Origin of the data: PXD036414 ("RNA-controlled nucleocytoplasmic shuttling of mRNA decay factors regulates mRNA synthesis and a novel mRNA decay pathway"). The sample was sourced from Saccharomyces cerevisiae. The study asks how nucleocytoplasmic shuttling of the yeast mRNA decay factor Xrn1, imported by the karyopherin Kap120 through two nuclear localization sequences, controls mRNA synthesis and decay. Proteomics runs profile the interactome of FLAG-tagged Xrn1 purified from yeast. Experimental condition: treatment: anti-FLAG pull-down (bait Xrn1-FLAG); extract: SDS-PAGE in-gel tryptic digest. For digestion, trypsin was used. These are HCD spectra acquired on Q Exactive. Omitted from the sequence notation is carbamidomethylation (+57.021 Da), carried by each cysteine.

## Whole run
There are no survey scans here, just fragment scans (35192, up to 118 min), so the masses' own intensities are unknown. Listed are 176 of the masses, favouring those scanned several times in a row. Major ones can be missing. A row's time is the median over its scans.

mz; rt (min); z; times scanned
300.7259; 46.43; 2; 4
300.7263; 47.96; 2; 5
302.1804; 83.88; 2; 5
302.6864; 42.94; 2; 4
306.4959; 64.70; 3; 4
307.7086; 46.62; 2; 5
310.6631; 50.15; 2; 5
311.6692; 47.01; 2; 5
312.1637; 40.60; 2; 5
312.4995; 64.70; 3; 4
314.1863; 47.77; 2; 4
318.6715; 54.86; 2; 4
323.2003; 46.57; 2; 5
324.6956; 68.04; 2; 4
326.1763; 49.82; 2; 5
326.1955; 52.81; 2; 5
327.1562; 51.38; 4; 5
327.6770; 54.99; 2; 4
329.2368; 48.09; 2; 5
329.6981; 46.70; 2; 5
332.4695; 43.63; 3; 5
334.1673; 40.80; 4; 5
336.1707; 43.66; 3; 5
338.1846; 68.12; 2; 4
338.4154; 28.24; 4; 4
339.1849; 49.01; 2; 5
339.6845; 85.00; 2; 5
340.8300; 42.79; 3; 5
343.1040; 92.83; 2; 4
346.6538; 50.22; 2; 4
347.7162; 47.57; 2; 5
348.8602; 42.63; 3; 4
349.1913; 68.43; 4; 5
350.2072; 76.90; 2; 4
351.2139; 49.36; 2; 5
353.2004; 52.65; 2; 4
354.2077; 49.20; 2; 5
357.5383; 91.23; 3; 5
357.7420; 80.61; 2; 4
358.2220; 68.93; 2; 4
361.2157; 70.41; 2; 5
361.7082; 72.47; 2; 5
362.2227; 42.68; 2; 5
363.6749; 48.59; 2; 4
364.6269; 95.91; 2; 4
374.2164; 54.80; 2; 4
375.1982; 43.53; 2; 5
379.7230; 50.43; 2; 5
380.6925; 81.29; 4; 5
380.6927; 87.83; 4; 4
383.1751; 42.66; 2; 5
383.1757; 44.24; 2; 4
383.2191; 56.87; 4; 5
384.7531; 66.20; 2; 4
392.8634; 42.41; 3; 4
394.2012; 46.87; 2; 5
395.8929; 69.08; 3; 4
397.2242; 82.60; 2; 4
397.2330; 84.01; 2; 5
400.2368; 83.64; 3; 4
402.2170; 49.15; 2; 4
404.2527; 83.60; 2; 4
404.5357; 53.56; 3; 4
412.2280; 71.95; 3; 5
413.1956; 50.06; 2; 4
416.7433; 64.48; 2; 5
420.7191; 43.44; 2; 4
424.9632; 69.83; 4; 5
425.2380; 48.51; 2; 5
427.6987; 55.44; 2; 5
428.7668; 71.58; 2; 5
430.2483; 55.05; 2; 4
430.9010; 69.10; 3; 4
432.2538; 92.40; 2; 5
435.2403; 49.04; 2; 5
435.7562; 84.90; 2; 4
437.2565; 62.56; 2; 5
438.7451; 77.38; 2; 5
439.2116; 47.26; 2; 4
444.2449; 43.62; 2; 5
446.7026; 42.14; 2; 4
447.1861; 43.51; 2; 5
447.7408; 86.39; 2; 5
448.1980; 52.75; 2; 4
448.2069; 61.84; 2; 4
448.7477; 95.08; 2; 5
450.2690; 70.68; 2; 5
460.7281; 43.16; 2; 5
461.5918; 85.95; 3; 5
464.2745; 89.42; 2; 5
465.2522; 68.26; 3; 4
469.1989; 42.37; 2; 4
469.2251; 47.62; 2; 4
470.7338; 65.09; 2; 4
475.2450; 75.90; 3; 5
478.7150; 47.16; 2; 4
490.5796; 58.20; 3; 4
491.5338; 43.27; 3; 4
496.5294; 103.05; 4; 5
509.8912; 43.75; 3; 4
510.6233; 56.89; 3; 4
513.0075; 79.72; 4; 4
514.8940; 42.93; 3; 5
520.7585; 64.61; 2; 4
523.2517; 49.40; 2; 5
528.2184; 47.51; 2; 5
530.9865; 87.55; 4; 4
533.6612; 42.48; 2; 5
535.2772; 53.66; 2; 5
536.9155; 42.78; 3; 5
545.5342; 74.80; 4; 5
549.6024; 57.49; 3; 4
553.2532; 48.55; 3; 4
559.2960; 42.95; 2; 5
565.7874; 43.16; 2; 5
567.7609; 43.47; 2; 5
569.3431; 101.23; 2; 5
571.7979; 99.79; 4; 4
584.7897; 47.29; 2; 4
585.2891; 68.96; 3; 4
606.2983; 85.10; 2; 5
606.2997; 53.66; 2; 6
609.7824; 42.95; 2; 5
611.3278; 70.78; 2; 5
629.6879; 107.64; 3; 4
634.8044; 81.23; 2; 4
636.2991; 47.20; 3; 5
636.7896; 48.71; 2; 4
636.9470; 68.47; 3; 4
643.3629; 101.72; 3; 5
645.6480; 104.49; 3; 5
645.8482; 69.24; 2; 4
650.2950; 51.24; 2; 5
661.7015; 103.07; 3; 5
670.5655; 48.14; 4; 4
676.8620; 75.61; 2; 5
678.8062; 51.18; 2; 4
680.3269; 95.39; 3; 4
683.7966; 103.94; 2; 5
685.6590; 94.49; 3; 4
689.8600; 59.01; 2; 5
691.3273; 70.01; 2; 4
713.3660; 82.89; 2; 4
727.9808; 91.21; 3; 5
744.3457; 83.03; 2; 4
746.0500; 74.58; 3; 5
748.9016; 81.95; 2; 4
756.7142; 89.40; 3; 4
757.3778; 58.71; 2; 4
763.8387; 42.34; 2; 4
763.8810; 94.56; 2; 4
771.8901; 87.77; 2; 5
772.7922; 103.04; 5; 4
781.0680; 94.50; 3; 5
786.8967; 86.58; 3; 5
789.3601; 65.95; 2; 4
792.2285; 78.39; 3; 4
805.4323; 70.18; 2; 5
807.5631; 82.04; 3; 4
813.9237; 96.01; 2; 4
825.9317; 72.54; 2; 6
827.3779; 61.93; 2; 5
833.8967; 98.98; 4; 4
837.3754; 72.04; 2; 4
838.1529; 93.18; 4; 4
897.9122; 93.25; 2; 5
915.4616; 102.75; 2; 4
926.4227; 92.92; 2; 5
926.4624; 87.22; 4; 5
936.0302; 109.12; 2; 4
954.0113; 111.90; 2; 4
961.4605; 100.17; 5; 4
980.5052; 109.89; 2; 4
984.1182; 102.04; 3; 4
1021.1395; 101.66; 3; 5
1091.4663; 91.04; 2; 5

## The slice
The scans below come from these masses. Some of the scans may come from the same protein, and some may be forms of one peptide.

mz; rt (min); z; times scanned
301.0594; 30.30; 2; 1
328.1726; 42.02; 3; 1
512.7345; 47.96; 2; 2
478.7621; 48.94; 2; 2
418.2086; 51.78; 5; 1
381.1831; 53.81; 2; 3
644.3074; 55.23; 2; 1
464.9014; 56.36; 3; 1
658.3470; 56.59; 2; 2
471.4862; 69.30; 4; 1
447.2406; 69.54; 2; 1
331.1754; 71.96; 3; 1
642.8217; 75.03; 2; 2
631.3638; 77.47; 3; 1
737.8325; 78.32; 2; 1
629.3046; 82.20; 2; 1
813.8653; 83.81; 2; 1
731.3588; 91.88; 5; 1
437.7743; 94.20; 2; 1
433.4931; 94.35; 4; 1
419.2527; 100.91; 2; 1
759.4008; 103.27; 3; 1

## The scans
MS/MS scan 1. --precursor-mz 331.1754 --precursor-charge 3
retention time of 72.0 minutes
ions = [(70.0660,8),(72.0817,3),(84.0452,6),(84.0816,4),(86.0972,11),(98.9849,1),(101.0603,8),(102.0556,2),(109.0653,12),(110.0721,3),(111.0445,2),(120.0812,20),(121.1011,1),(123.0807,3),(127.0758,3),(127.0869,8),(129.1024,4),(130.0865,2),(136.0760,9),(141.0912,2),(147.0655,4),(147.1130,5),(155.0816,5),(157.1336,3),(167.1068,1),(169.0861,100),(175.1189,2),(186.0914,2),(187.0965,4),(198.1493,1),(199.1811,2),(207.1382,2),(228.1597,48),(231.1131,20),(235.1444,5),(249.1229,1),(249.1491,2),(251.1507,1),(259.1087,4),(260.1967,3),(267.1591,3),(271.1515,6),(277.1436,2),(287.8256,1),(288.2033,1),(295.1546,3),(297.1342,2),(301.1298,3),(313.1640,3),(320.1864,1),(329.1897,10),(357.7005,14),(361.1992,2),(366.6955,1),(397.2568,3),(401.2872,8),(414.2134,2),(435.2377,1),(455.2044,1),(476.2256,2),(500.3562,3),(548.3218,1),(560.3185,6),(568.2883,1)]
Ion assignments:
70.0660,immonium P
84.0452,immonium E-H2O
84.0816,immonium K-NH3
86.0972,immonium L/I
102.0556,a1
110.0721,immonium H
120.0812,immonium F
129.1024,y1-H2O
130.0865,y1-NH3
136.0760,immonium Y
147.1130,y1
249.1229,a2
259.1087,b2-H2O
260.1967,y2
287.8256,y7+++
329.1897,y5++
357.7005,y6++
397.2568,y3
414.2134,int YHI
455.2044,int GPYH
560.3185,y4
Leading candidate: EFGPYHIK with an M+1 precursor
Confidence in the match: highly likely
Alternative assignments: none found

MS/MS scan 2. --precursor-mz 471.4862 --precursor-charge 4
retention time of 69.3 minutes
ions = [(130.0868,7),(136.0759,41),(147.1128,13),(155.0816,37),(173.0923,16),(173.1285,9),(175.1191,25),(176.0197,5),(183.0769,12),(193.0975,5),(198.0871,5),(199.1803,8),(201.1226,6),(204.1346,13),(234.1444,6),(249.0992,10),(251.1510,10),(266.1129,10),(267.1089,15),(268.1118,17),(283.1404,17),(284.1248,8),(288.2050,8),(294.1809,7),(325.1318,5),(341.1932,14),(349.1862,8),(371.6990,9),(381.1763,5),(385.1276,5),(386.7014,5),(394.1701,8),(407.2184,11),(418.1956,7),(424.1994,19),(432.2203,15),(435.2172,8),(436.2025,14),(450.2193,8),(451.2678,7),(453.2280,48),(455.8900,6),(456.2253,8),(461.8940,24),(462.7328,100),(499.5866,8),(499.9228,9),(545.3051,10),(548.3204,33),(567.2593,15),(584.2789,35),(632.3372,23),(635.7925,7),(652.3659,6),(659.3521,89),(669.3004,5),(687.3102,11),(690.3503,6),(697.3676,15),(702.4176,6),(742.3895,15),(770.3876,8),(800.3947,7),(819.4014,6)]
Ion assignments: none
Leading candidate: unassigned

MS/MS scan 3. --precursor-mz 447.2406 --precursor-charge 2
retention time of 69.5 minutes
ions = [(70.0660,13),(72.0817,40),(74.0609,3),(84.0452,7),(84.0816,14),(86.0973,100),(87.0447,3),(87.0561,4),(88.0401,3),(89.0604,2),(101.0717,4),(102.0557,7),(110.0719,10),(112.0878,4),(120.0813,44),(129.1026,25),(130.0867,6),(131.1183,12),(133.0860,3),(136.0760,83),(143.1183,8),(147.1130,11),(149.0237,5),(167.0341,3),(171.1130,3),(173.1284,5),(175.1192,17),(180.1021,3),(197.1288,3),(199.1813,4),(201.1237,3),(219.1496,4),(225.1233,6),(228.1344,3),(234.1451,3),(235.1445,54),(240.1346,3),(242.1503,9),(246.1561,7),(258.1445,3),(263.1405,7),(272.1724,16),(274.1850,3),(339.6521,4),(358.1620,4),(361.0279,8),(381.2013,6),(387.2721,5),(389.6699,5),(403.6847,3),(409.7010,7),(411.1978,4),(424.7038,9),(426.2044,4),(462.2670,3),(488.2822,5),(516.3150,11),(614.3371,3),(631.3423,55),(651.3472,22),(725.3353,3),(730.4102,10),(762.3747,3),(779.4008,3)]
Ion assignments:
72.0817,immonium V
84.0452,immonium E-H2O
86.0973,immonium L/I
88.0401,immonium D
102.0557,immonium E
112.0878,immonium R-NH3
136.0760,immonium Y
175.1192,y1
235.1445,a2
263.1405,b2
274.1850,y2
358.1620,int DEL
387.2721,y3
516.3150,y4
631.3423,y5
730.4102,y6
Leading candidate: YVDELVR
Confidence in the match: almost certain
Alternative assignments: none found

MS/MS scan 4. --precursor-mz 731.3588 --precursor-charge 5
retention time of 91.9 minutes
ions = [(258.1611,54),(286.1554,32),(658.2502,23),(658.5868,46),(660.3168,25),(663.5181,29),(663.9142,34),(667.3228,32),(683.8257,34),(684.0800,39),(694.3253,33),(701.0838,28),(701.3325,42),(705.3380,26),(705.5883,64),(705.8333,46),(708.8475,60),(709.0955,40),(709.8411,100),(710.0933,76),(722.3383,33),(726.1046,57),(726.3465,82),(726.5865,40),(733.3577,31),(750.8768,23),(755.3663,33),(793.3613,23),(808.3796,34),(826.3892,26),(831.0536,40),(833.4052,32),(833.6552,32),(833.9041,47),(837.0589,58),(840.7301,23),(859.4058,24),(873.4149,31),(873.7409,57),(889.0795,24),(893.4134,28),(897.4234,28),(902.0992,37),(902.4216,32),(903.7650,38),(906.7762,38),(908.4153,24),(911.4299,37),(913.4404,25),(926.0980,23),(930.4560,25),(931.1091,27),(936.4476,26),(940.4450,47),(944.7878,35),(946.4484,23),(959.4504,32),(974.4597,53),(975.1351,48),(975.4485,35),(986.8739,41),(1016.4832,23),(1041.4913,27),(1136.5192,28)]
Ion assignments: none
Leading candidate: not identified

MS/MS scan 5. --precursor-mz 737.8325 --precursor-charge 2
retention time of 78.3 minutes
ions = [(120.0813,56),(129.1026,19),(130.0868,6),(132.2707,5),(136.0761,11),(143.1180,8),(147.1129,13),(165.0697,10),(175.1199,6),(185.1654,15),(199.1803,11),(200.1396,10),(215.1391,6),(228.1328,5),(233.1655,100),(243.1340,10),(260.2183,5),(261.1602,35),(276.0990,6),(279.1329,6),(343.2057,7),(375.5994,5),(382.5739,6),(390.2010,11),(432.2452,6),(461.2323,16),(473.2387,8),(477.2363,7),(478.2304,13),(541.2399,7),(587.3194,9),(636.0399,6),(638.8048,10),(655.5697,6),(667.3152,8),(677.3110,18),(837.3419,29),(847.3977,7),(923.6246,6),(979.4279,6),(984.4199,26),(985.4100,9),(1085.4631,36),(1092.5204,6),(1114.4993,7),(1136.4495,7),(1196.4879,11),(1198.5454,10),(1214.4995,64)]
Ion assignments:
120.0813,immonium F
129.1026,y1-H2O
130.0868,y1-NH3
147.1129,y1
215.1391,int IE-CO
233.1655,a2
243.1340,int IE
261.1602,b2
390.2010,b3
461.2323,y4
473.2387,b4-H2O
677.3110,y6
837.3419,y7
1085.4631,b9
1196.4879,y10-H2O
1214.4995,y10
Leading candidate: FIETFCTDANEK
Confidence in the match: almost certain
Alternative assignments: none found

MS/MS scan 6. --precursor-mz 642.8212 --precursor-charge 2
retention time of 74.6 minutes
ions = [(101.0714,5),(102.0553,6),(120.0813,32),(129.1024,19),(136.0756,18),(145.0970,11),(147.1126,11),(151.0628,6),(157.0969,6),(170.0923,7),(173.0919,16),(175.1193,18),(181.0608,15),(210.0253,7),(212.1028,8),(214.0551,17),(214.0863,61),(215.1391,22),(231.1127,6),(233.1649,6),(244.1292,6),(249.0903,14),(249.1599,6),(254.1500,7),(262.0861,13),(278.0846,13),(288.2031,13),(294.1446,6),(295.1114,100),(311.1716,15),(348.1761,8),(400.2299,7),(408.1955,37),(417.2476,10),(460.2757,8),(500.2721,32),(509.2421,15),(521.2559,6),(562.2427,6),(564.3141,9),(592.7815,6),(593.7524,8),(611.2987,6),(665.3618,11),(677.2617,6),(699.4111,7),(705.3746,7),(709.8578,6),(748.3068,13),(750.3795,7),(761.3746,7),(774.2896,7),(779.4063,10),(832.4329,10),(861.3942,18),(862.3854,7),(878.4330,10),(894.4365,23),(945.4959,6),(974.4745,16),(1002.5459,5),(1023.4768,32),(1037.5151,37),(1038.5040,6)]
Ion assignments:
101.0714,immonium Q
136.0756,immonium Y
145.0970,a2
173.0919,b2
175.1193,y1
244.1292,b3
288.2031,y2
521.2559,y8++
750.3795,y6
878.4330,y7
Leading candidate: TAAYQM(ox)DSLLR
Confidence in the match: highly likely
Alternative assignments: none found

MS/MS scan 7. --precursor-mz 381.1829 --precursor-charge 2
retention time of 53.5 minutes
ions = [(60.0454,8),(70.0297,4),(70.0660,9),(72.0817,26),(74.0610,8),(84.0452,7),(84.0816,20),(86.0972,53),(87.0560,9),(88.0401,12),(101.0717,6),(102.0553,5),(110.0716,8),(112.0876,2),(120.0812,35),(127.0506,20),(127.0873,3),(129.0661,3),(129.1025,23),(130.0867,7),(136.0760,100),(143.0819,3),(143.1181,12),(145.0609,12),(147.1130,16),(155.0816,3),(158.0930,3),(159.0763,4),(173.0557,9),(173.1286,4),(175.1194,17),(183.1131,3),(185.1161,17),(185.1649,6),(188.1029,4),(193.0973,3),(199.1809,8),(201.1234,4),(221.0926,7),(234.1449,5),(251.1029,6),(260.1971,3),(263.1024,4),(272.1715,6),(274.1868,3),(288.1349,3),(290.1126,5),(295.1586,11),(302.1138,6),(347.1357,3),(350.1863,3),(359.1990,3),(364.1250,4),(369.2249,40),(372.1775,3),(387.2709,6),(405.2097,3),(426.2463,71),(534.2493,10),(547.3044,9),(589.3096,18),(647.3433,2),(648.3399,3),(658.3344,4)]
Ion assignments:
70.0660,immonium P
88.0401,immonium D
112.0876,immonium R-NH3
127.0873,int GP-CO
136.0760,immonium Y
145.0609,a2
155.0816,int GP
158.0930,y1-NH3
173.0557,b2
175.1194,y1
193.0973,int YG-CO
221.0926,int YG
272.1715,y2
295.1586,y5++
369.2249,y3
372.1775,parent-H2O++
426.2463,y4
589.3096,y5
Leading candidate: GDYGPPR
Confidence in the match: almost certain
Alternative assignments: none found

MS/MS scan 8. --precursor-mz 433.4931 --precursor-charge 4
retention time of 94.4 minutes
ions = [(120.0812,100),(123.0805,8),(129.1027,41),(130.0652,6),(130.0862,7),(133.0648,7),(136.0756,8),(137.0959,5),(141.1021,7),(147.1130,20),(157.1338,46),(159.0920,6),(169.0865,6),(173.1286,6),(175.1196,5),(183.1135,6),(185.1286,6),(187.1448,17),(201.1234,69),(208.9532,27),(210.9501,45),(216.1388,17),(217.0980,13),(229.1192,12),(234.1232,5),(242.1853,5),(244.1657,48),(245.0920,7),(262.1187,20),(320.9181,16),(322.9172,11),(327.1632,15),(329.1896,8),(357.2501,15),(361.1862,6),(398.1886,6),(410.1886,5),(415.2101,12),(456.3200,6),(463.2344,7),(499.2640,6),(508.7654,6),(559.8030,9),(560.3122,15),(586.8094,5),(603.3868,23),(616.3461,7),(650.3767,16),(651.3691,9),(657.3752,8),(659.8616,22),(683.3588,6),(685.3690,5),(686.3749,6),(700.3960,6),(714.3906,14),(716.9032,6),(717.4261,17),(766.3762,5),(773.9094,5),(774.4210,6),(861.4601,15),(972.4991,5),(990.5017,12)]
Ion assignments:
120.0812,immonium F
129.1027,y1-H2O
130.0862,y1-NH3
136.0756,immonium Y
147.1130,y1
157.1338,a2
185.1286,b2
242.1853,y2-H2O
329.1896,y5++
559.8030,y9++
560.3122,y4
616.3461,y10++
657.3752,y5
659.8616,y11++
714.3906,y6
773.9094,y13++
861.4601,y7
972.4991,y8-H2O
990.5017,y8
Leading candidate: ALDLSLKEFGPYHIK
Confidence in the match: almost certain
Alternative assignments: none found

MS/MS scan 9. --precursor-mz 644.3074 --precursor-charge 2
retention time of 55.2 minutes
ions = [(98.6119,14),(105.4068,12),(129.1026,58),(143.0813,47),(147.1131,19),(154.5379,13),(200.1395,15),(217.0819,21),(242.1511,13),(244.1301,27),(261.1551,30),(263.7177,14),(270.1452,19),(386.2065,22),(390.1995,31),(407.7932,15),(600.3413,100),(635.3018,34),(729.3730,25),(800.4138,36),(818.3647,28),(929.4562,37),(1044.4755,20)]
Ion assignments:
129.1026,y1-H2O
143.0813,b2
147.1131,y1
217.0819,int TD
244.1301,b3
261.1551,y2
390.1995,y3
600.3413,y5
635.3018,parent-H2O++
729.3730,y6
800.4138,y7
929.4562,y8
1044.4755,y9
Leading candidate: AATDEAEPIENK
Confidence in the match: almost certain
Alternative assignments: none found

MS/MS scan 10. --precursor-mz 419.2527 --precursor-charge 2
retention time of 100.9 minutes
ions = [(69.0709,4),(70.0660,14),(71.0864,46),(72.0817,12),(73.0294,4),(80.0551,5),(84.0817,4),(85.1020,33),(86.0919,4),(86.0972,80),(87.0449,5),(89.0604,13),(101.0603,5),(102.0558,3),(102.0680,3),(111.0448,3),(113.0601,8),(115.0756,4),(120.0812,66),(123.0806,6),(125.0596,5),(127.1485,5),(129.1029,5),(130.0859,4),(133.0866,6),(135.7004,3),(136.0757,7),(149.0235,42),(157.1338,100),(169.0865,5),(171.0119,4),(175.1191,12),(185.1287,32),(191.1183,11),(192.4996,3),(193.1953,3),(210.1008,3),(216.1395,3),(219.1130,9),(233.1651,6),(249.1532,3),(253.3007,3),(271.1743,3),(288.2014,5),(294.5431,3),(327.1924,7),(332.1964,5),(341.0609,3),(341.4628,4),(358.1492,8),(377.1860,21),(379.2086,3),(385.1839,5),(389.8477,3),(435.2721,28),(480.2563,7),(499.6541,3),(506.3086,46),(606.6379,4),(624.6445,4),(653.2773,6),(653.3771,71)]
Ion assignments:
86.0972,immonium L/I
120.0812,immonium F
157.1338,a2
175.1191,y1
185.1287,b2
191.1183,int FA-CO
219.1130,int FA
271.1743,y2-NH3
288.2014,y2
327.1924,y5++
332.1964,b3
435.2721,y3
506.3086,y4
653.3771,y5
Leading candidate: ALFAFIR
Confidence in the match: highly likely
Alternative assignments: none found

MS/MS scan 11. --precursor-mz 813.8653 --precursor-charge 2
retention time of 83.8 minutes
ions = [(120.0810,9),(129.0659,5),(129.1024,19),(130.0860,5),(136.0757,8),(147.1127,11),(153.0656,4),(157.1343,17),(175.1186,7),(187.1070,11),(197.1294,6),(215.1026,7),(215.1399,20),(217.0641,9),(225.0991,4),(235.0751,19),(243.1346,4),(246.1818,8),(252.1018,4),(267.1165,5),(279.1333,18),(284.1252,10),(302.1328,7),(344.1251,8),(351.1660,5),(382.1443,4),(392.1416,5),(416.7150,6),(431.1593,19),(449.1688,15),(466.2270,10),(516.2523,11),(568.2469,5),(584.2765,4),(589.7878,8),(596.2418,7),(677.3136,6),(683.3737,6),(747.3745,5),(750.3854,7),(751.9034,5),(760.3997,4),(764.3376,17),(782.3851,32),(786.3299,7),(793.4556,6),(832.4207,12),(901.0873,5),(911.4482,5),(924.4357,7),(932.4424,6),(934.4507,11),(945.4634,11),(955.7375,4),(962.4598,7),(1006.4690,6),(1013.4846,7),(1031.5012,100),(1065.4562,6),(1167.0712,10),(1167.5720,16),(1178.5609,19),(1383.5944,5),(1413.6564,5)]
Ion assignments:
120.0810,immonium F
129.1024,y1-H2O
130.0860,y1-NH3
147.1127,y1
187.1070,a2
215.1026,b2
217.0641,int SM(ox)-H2O
235.0751,int SM(ox)
246.1818,y2
284.1252,b3-H2O
302.1328,b3
382.1443,int SM(ox)F
431.1593,b4-H2O
449.1688,b4
516.2523,y10++
568.2469,a5
589.7878,y11++
596.2418,b5
677.3136,y6
764.3376,y7
934.4507,y9
1013.4846,y10-H2O
1031.5012,y10
1178.5609,y11
Leading candidate: DVSM(ox)FPGLSNDSDVK
Confidence in the match: highly likely
Alternative assignments: none found

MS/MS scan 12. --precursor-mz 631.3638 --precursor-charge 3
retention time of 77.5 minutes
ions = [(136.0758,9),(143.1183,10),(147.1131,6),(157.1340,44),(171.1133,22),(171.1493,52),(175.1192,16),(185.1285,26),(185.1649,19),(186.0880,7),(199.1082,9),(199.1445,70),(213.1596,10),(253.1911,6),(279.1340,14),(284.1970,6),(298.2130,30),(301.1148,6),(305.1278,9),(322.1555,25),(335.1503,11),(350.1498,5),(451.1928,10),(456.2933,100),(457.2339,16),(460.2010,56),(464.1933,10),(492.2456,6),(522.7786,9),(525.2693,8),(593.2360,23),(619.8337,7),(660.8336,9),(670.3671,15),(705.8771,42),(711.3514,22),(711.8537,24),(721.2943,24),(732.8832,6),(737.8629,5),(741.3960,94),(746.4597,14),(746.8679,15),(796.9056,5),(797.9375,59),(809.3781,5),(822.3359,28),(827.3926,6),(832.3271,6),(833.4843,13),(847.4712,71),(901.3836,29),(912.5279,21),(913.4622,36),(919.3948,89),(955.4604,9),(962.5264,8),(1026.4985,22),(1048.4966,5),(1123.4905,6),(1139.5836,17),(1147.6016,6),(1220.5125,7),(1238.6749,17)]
Ion assignments:
157.1340,int IA-CO
171.1493,a2
175.1192,y1
185.1285,int IA
185.1649,int VI-CO
199.1445,b2
213.1596,int VI
284.1970,int VIA
298.2130,b3
456.2933,y4
619.8337,y11++
705.8771,y13++
732.8832,y14-NH3++
741.3960,y14++
797.9375,y15++
847.4712,y16++
Leading candidate: VVVIAATNRPNSVDPALR
Confidence in the match: highly likely
Alternative assignments: none found

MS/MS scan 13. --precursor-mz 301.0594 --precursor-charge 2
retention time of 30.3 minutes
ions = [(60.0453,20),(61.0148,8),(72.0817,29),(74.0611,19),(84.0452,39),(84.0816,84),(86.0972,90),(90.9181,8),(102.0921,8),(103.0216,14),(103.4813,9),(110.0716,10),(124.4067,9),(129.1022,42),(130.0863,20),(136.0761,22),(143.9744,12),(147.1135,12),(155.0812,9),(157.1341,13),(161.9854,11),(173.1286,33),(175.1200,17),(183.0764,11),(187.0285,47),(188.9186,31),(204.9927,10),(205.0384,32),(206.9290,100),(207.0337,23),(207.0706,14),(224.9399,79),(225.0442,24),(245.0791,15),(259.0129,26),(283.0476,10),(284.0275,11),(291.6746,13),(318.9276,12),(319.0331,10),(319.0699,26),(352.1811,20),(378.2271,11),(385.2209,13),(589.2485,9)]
Ion assignments: none
Leading candidate: unknown

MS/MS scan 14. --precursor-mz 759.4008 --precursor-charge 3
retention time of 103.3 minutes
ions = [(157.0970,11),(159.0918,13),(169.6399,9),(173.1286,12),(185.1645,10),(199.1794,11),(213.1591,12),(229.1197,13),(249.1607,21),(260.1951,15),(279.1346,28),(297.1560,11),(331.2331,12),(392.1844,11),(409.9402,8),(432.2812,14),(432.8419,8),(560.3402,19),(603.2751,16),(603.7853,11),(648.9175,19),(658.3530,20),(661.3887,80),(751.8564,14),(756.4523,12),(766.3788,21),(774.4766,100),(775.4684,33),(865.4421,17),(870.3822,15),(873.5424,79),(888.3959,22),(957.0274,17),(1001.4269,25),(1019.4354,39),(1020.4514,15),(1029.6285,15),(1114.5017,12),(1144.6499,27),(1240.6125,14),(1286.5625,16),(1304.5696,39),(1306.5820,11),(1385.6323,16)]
Ion assignments:
157.0970,b2
185.1645,int VL-CO
213.1591,int VL
229.1197,int ID
260.1951,y2
297.1560,b4-H2O
331.2331,y3
432.2812,y4
560.3402,y5
661.3887,y6
774.4766,y7
870.3822,b9-H2O
873.5424,y8
888.3959,b9
1001.4269,b10-H2O
1019.4354,b10
1029.6285,y10
1114.5017,b11-H2O
1144.6499,y11
1286.5625,b13-H2O
1304.5696,b13
1385.6323,b14-H2O
Leading candidate: VGGTIDDTEMIDGVVLTQTAIK
Confidence in the match: highly likely
Alternative assignments: none found

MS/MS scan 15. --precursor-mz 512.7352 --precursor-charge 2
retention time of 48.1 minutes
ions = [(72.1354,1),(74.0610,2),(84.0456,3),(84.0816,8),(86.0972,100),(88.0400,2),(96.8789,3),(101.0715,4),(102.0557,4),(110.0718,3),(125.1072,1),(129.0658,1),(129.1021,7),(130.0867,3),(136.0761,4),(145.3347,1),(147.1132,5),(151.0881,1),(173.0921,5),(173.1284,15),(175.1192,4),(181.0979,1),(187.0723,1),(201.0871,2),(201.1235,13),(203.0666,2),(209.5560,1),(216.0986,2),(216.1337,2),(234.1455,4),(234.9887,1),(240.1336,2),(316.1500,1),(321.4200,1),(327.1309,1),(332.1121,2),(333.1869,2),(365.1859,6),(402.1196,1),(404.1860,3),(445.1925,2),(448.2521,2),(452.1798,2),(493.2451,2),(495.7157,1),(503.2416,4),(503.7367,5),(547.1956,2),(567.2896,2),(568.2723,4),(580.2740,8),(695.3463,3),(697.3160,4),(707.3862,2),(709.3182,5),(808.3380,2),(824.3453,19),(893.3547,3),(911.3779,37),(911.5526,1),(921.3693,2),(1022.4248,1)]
Ion assignments:
84.0456,immonium E-H2O
84.0816,immonium K-NH3
86.0972,immonium L/I
88.0400,immonium D
101.0715,immonium Q
102.0557,immonium E
129.1021,y1-H2O
130.0867,y1-NH3
147.1132,y1
173.1284,a2
201.1235,b2
203.0666,int SD
216.0986,int SQ
216.1337,y2-H2O
234.1455,y2
316.1500,b3
365.1859,y3
445.1925,b4
493.2451,y4
580.2740,y5
709.3182,y6
824.3453,y7
911.3779,y8
Leading candidate: ISDESQMSK
Confidence in the match: almost certain
Alternative assignments: none found

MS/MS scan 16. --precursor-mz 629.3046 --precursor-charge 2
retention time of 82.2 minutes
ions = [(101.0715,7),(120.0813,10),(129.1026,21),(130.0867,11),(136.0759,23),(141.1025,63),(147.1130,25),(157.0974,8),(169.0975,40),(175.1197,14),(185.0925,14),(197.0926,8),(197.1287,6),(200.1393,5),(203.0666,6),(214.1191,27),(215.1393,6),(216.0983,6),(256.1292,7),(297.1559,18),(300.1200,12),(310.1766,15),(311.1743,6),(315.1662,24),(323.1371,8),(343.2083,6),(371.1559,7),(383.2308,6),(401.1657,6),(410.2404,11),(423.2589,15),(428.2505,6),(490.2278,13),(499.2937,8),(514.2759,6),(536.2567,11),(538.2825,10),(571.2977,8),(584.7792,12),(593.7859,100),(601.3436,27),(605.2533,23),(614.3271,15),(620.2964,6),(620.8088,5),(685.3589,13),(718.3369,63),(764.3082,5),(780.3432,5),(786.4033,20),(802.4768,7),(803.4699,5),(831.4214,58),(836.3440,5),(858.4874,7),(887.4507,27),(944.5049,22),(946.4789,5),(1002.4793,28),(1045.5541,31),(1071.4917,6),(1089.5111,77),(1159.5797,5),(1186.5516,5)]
Ion assignments:
120.0813,immonium F
129.1026,y1-H2O
130.0867,y1-NH3
136.0759,immonium Y
141.1025,a2
147.1130,y1
157.0974,int PS-CO
169.0975,b2
185.0925,int PS
203.0666,int SD
256.1292,b3
300.1200,int PSD
310.1766,y2
371.1559,b4
401.1657,int PSDT
423.2589,y3
536.2567,y9-H2O++
538.2825,y4
584.7792,y10-H2O++
593.7859,y10++
620.2964,parent-H2O++
685.3589,y5
786.4033,y6
887.4507,y7
1002.4793,y8
1071.4917,y9-H2O
1089.5111,y9
Leading candidate: APSDTTFDLYK
Confidence in the match: almost certain
Alternative assignments: none found

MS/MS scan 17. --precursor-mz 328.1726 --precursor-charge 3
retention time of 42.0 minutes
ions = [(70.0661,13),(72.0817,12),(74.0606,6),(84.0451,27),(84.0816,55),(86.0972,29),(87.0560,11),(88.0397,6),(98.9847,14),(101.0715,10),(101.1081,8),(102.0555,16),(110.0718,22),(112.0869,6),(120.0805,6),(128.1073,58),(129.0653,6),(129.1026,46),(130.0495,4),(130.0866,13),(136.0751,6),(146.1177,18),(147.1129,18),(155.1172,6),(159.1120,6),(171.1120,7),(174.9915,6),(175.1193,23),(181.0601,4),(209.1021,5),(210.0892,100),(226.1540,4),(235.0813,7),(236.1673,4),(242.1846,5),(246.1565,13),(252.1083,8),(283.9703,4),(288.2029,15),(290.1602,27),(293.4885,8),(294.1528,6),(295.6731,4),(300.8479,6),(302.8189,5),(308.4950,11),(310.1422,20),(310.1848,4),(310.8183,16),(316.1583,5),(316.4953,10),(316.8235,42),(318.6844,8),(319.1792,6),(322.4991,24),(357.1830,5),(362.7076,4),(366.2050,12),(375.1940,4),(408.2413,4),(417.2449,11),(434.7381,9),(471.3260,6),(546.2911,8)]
Ion assignments:
84.0451,immonium E-H2O
84.0816,immonium K-NH3
86.0972,immonium L/I
87.0560,a1
101.1081,immonium K
102.0555,immonium E
110.0718,immonium H
112.0869,immonium R-NH3
175.1193,y1
235.0813,b2-NH3
252.1083,b2
288.2029,y2
290.1602,y7+++
322.4991,parent-NH3+++
366.2050,y6++
417.2449,y3
434.7381,y7++
546.2911,y4
Leading candidate: NHGKEEIR
Confidence in the match: almost certain
Alternative assignments: none found

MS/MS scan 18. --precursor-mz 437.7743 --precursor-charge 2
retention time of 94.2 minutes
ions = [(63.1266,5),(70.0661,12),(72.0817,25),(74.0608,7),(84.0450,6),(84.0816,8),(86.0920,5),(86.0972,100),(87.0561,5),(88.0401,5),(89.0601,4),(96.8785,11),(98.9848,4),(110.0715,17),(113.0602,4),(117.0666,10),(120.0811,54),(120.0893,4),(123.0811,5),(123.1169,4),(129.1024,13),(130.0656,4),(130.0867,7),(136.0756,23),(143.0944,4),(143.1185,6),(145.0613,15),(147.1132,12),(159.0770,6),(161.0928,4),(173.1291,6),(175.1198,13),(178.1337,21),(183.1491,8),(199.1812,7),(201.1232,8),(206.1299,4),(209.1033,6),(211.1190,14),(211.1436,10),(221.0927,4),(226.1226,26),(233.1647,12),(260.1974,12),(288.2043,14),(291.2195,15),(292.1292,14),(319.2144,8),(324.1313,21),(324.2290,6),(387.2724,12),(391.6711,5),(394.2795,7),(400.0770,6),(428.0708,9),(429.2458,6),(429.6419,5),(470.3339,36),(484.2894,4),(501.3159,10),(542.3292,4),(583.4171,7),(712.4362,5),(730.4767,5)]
Ion assignments:
70.0661,immonium P
84.0816,immonium K-NH3
86.0972,immonium L/I
117.0666,a2
120.0811,immonium F
129.1024,y1-H2O
130.0867,y1-NH3
145.0613,b2
147.1132,y1
260.1974,y2
292.1292,b3
324.2290,int IPI
470.3339,y4
583.4171,y5
Leading candidate: SGFIPILK
Confidence in the match: almost certain
Alternative assignments: none found

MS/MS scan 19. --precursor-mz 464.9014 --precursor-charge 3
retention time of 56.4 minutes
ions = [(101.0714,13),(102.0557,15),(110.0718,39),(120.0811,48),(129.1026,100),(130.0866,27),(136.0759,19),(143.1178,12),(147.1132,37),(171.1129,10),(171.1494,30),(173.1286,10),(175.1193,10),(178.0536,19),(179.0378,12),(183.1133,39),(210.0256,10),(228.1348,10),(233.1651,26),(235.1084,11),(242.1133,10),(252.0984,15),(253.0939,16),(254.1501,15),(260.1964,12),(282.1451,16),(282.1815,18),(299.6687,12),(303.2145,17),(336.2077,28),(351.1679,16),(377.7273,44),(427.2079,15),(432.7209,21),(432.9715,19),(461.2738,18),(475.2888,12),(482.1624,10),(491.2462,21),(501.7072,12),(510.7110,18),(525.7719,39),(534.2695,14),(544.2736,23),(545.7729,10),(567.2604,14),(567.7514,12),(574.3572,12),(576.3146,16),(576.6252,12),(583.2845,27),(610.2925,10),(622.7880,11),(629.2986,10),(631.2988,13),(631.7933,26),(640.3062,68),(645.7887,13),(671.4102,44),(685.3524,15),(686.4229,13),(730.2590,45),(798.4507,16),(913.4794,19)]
Ion assignments:
110.0718,immonium H
129.1026,y1-H2O
130.0866,y1-NH3
147.1132,y1
228.1348,b2
260.1964,y2
299.6687,y5++
427.2079,y11+++
461.2738,y4
482.1624,int NDHD
525.7719,y9++
567.2604,b10++
583.2845,y10++
631.2988,y11-H2O++
631.7933,y11-NH3++
640.3062,y11++
798.4507,y7
913.4794,y8
Leading candidate: INDHDLSHSNLK
Confidence in the match: almost certain
Alternative assignments: none found

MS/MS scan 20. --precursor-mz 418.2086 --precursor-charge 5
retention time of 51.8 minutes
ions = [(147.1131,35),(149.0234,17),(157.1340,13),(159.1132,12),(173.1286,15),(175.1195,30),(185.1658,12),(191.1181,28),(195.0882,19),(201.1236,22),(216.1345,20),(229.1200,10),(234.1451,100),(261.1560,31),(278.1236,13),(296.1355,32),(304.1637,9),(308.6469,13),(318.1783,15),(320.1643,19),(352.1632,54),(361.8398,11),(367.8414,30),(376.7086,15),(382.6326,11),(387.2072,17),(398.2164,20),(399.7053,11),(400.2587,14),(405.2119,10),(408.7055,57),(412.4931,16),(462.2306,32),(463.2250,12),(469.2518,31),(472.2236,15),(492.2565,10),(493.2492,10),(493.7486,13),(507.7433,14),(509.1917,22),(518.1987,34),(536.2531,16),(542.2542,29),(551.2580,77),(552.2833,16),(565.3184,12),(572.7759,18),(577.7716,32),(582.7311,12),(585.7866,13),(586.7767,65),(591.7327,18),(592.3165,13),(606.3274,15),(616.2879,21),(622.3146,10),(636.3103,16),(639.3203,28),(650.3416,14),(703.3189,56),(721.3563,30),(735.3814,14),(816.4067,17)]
Ion assignments:
147.1131,y1
173.1286,int LS-CO
195.0882,int GH
201.1236,int LS
261.1560,y2
278.1236,b3-H2O
296.1355,b3
308.6469,y5++
320.1643,y6-CH4SO++
352.1632,y6++
367.8414,b10+++
376.7086,y7-CH4SO++
398.2164,y3
408.7055,y7++
469.2518,y4
492.2565,b5-H2O
493.7486,b9++
542.2542,b10-H2O++
551.2580,b10++
577.7716,b11-H2O++
586.7767,b11++
616.2879,y5
636.3103,b12++
639.3203,y6-CH4SO
703.3189,y6
816.4067,y7
Leading candidate: TGHITTHHTDAVLSM(ox)AHNK
Confidence in the match: almost certain
Alternative assignments: none found

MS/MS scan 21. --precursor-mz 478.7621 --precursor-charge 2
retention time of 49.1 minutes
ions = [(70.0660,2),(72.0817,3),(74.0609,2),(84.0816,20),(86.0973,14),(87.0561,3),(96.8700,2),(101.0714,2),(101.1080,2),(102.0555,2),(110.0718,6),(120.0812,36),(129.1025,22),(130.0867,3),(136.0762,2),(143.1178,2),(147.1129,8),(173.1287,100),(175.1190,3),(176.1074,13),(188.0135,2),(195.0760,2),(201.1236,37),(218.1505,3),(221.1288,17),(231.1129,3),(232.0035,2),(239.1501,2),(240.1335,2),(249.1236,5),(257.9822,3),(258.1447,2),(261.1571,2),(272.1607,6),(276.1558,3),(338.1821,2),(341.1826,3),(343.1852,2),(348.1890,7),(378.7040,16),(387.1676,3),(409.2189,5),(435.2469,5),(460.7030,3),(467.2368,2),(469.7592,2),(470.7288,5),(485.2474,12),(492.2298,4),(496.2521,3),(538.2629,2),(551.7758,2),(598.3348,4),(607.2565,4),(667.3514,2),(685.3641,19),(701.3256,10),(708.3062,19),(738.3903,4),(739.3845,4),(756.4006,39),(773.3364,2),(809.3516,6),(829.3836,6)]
Ion assignments:
84.0816,immonium K-NH3
86.0973,immonium L/I
87.0561,immonium N
101.1080,immonium K
110.0718,immonium H
129.1025,y1-H2O
130.0867,y1-NH3
147.1129,y1
173.1287,a2
201.1236,b2
261.1571,y2
272.1607,b3
338.1821,int SIH
341.1826,b4-H2O
343.1852,y6++
348.1890,y3
378.7040,y7++
409.2189,int ASIH
435.2469,y8++
467.2368,y4-H2O
469.7592,parent-H2O++
485.2474,y4
598.3348,y5
667.3514,y6-H2O
685.3641,y6
738.3903,y7-H2O
756.4006,y7
Leading candidate: SLASIHSNK
Confidence in the match: almost certain
Alternative assignments: none found
Likely co-fragmented peptide: FTTDSEEK (2+), giving b2 249.1236, y2 276.1558, y4 492.2298, y5 607.2565, y6 708.3062, y7 809.3516

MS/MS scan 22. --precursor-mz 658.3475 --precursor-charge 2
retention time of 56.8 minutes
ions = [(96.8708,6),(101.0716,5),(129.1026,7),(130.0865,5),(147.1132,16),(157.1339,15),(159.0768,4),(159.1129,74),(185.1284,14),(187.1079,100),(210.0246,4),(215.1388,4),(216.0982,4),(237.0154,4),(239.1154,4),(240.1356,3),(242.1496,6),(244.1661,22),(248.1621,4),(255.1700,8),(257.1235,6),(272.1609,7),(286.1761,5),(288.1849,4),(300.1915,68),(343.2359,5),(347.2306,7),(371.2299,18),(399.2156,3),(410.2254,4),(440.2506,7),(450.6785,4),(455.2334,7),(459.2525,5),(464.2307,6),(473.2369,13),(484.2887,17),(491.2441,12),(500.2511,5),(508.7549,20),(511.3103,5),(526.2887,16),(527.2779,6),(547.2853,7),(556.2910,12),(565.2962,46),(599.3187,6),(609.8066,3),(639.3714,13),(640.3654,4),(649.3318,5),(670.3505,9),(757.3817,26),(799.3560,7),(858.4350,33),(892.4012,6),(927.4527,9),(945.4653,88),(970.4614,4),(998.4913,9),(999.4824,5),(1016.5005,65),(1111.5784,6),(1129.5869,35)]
Ion assignments:
129.1026,y1-H2O
130.0865,y1-NH3
147.1132,y1
157.1339,int LA-CO
159.0768,int AS
159.1129,a2
185.1284,int LA
187.1079,b2
239.1154,int HT
272.1609,int LAS
300.1915,b3
343.2359,a4
347.2306,y3
371.2299,b4
440.2506,b5-H2O
464.2307,y9-H2O++
473.2369,y9++
484.2887,y4
508.7549,y10++
556.2910,y11-H2O++
565.2962,y11++
599.3187,y5
670.3505,y6
757.3817,y7
858.4350,y8
927.4527,y9-H2O
945.4653,y9
998.4913,y10-H2O
999.4824,y10-NH3
1016.5005,y10
1111.5784,y11-H2O
1129.5869,y11
Leading candidate: SVLASTSADHTVK
Confidence in the match: almost certain
Alternative assignments: none found

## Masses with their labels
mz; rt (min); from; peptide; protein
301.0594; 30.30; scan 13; unknown; -
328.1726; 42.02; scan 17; NHGKEEIR; RNR1
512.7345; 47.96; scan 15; ISDESQMSK; PWP1
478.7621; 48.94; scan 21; SLASIHSNK; PWP1
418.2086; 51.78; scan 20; TGHITTHHTDAVLSM(ox)AHNK; PWP1
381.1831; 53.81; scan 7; GDYGPPR; NPL3
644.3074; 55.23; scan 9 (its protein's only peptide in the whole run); AATDEAEPIENK; SRS2 (rests on one peptide)
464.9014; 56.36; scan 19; INDHDLSHSNLK; RET2
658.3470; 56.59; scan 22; SVLASTSADHTVK; PWP1
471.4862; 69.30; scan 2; unknown; -
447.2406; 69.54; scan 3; YVDELVR; SNU71
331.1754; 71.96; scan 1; EFGPYHIK with an M+1 precursor; UTP7
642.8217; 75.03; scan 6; TAAYQM(ox)DSLLR; SEC15
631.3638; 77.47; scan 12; VVVIAATNRPNSVDPALR; AFG2
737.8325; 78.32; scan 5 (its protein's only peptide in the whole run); FIETFCTDANEK; BRE1 (rests on one peptide)
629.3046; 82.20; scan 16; APSDTTFDLYK; RPA49
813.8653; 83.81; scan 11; DVSM(ox)FPGLSNDSDVK; PWP1
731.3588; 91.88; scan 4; unknown; -
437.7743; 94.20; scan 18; SGFIPILK; SNU71
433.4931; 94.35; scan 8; ALDLSLKEFGPYHIK; UTP7
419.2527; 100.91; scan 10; ALFAFIR; SNU71
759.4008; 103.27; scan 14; VGGTIDDTEMIDGVVLTQTAIK; CCT4

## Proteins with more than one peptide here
- Scans 1 and 8: 2 peptides of U3 small nucleolar RNA-associated protein 7 (UTP7, P40055). These scans cover residues 103-117 of its 554 residues.
- Scans 3, 10 and 18: 3 peptides of U1 small nuclear ribonucleoprotein component SNU71 (SNU71, P53207). These scans cover residues 26-33, 191-197 and 558-564 of its 620 residues.
- Scans 11, 15, 20, 21 and 22: 5 peptides of Periodic tryptophan protein 1 (PWP1, P21304). These scans cover residues 97-111, 278-296, 300-312, 324-332 and 363-371 of its 576 residues.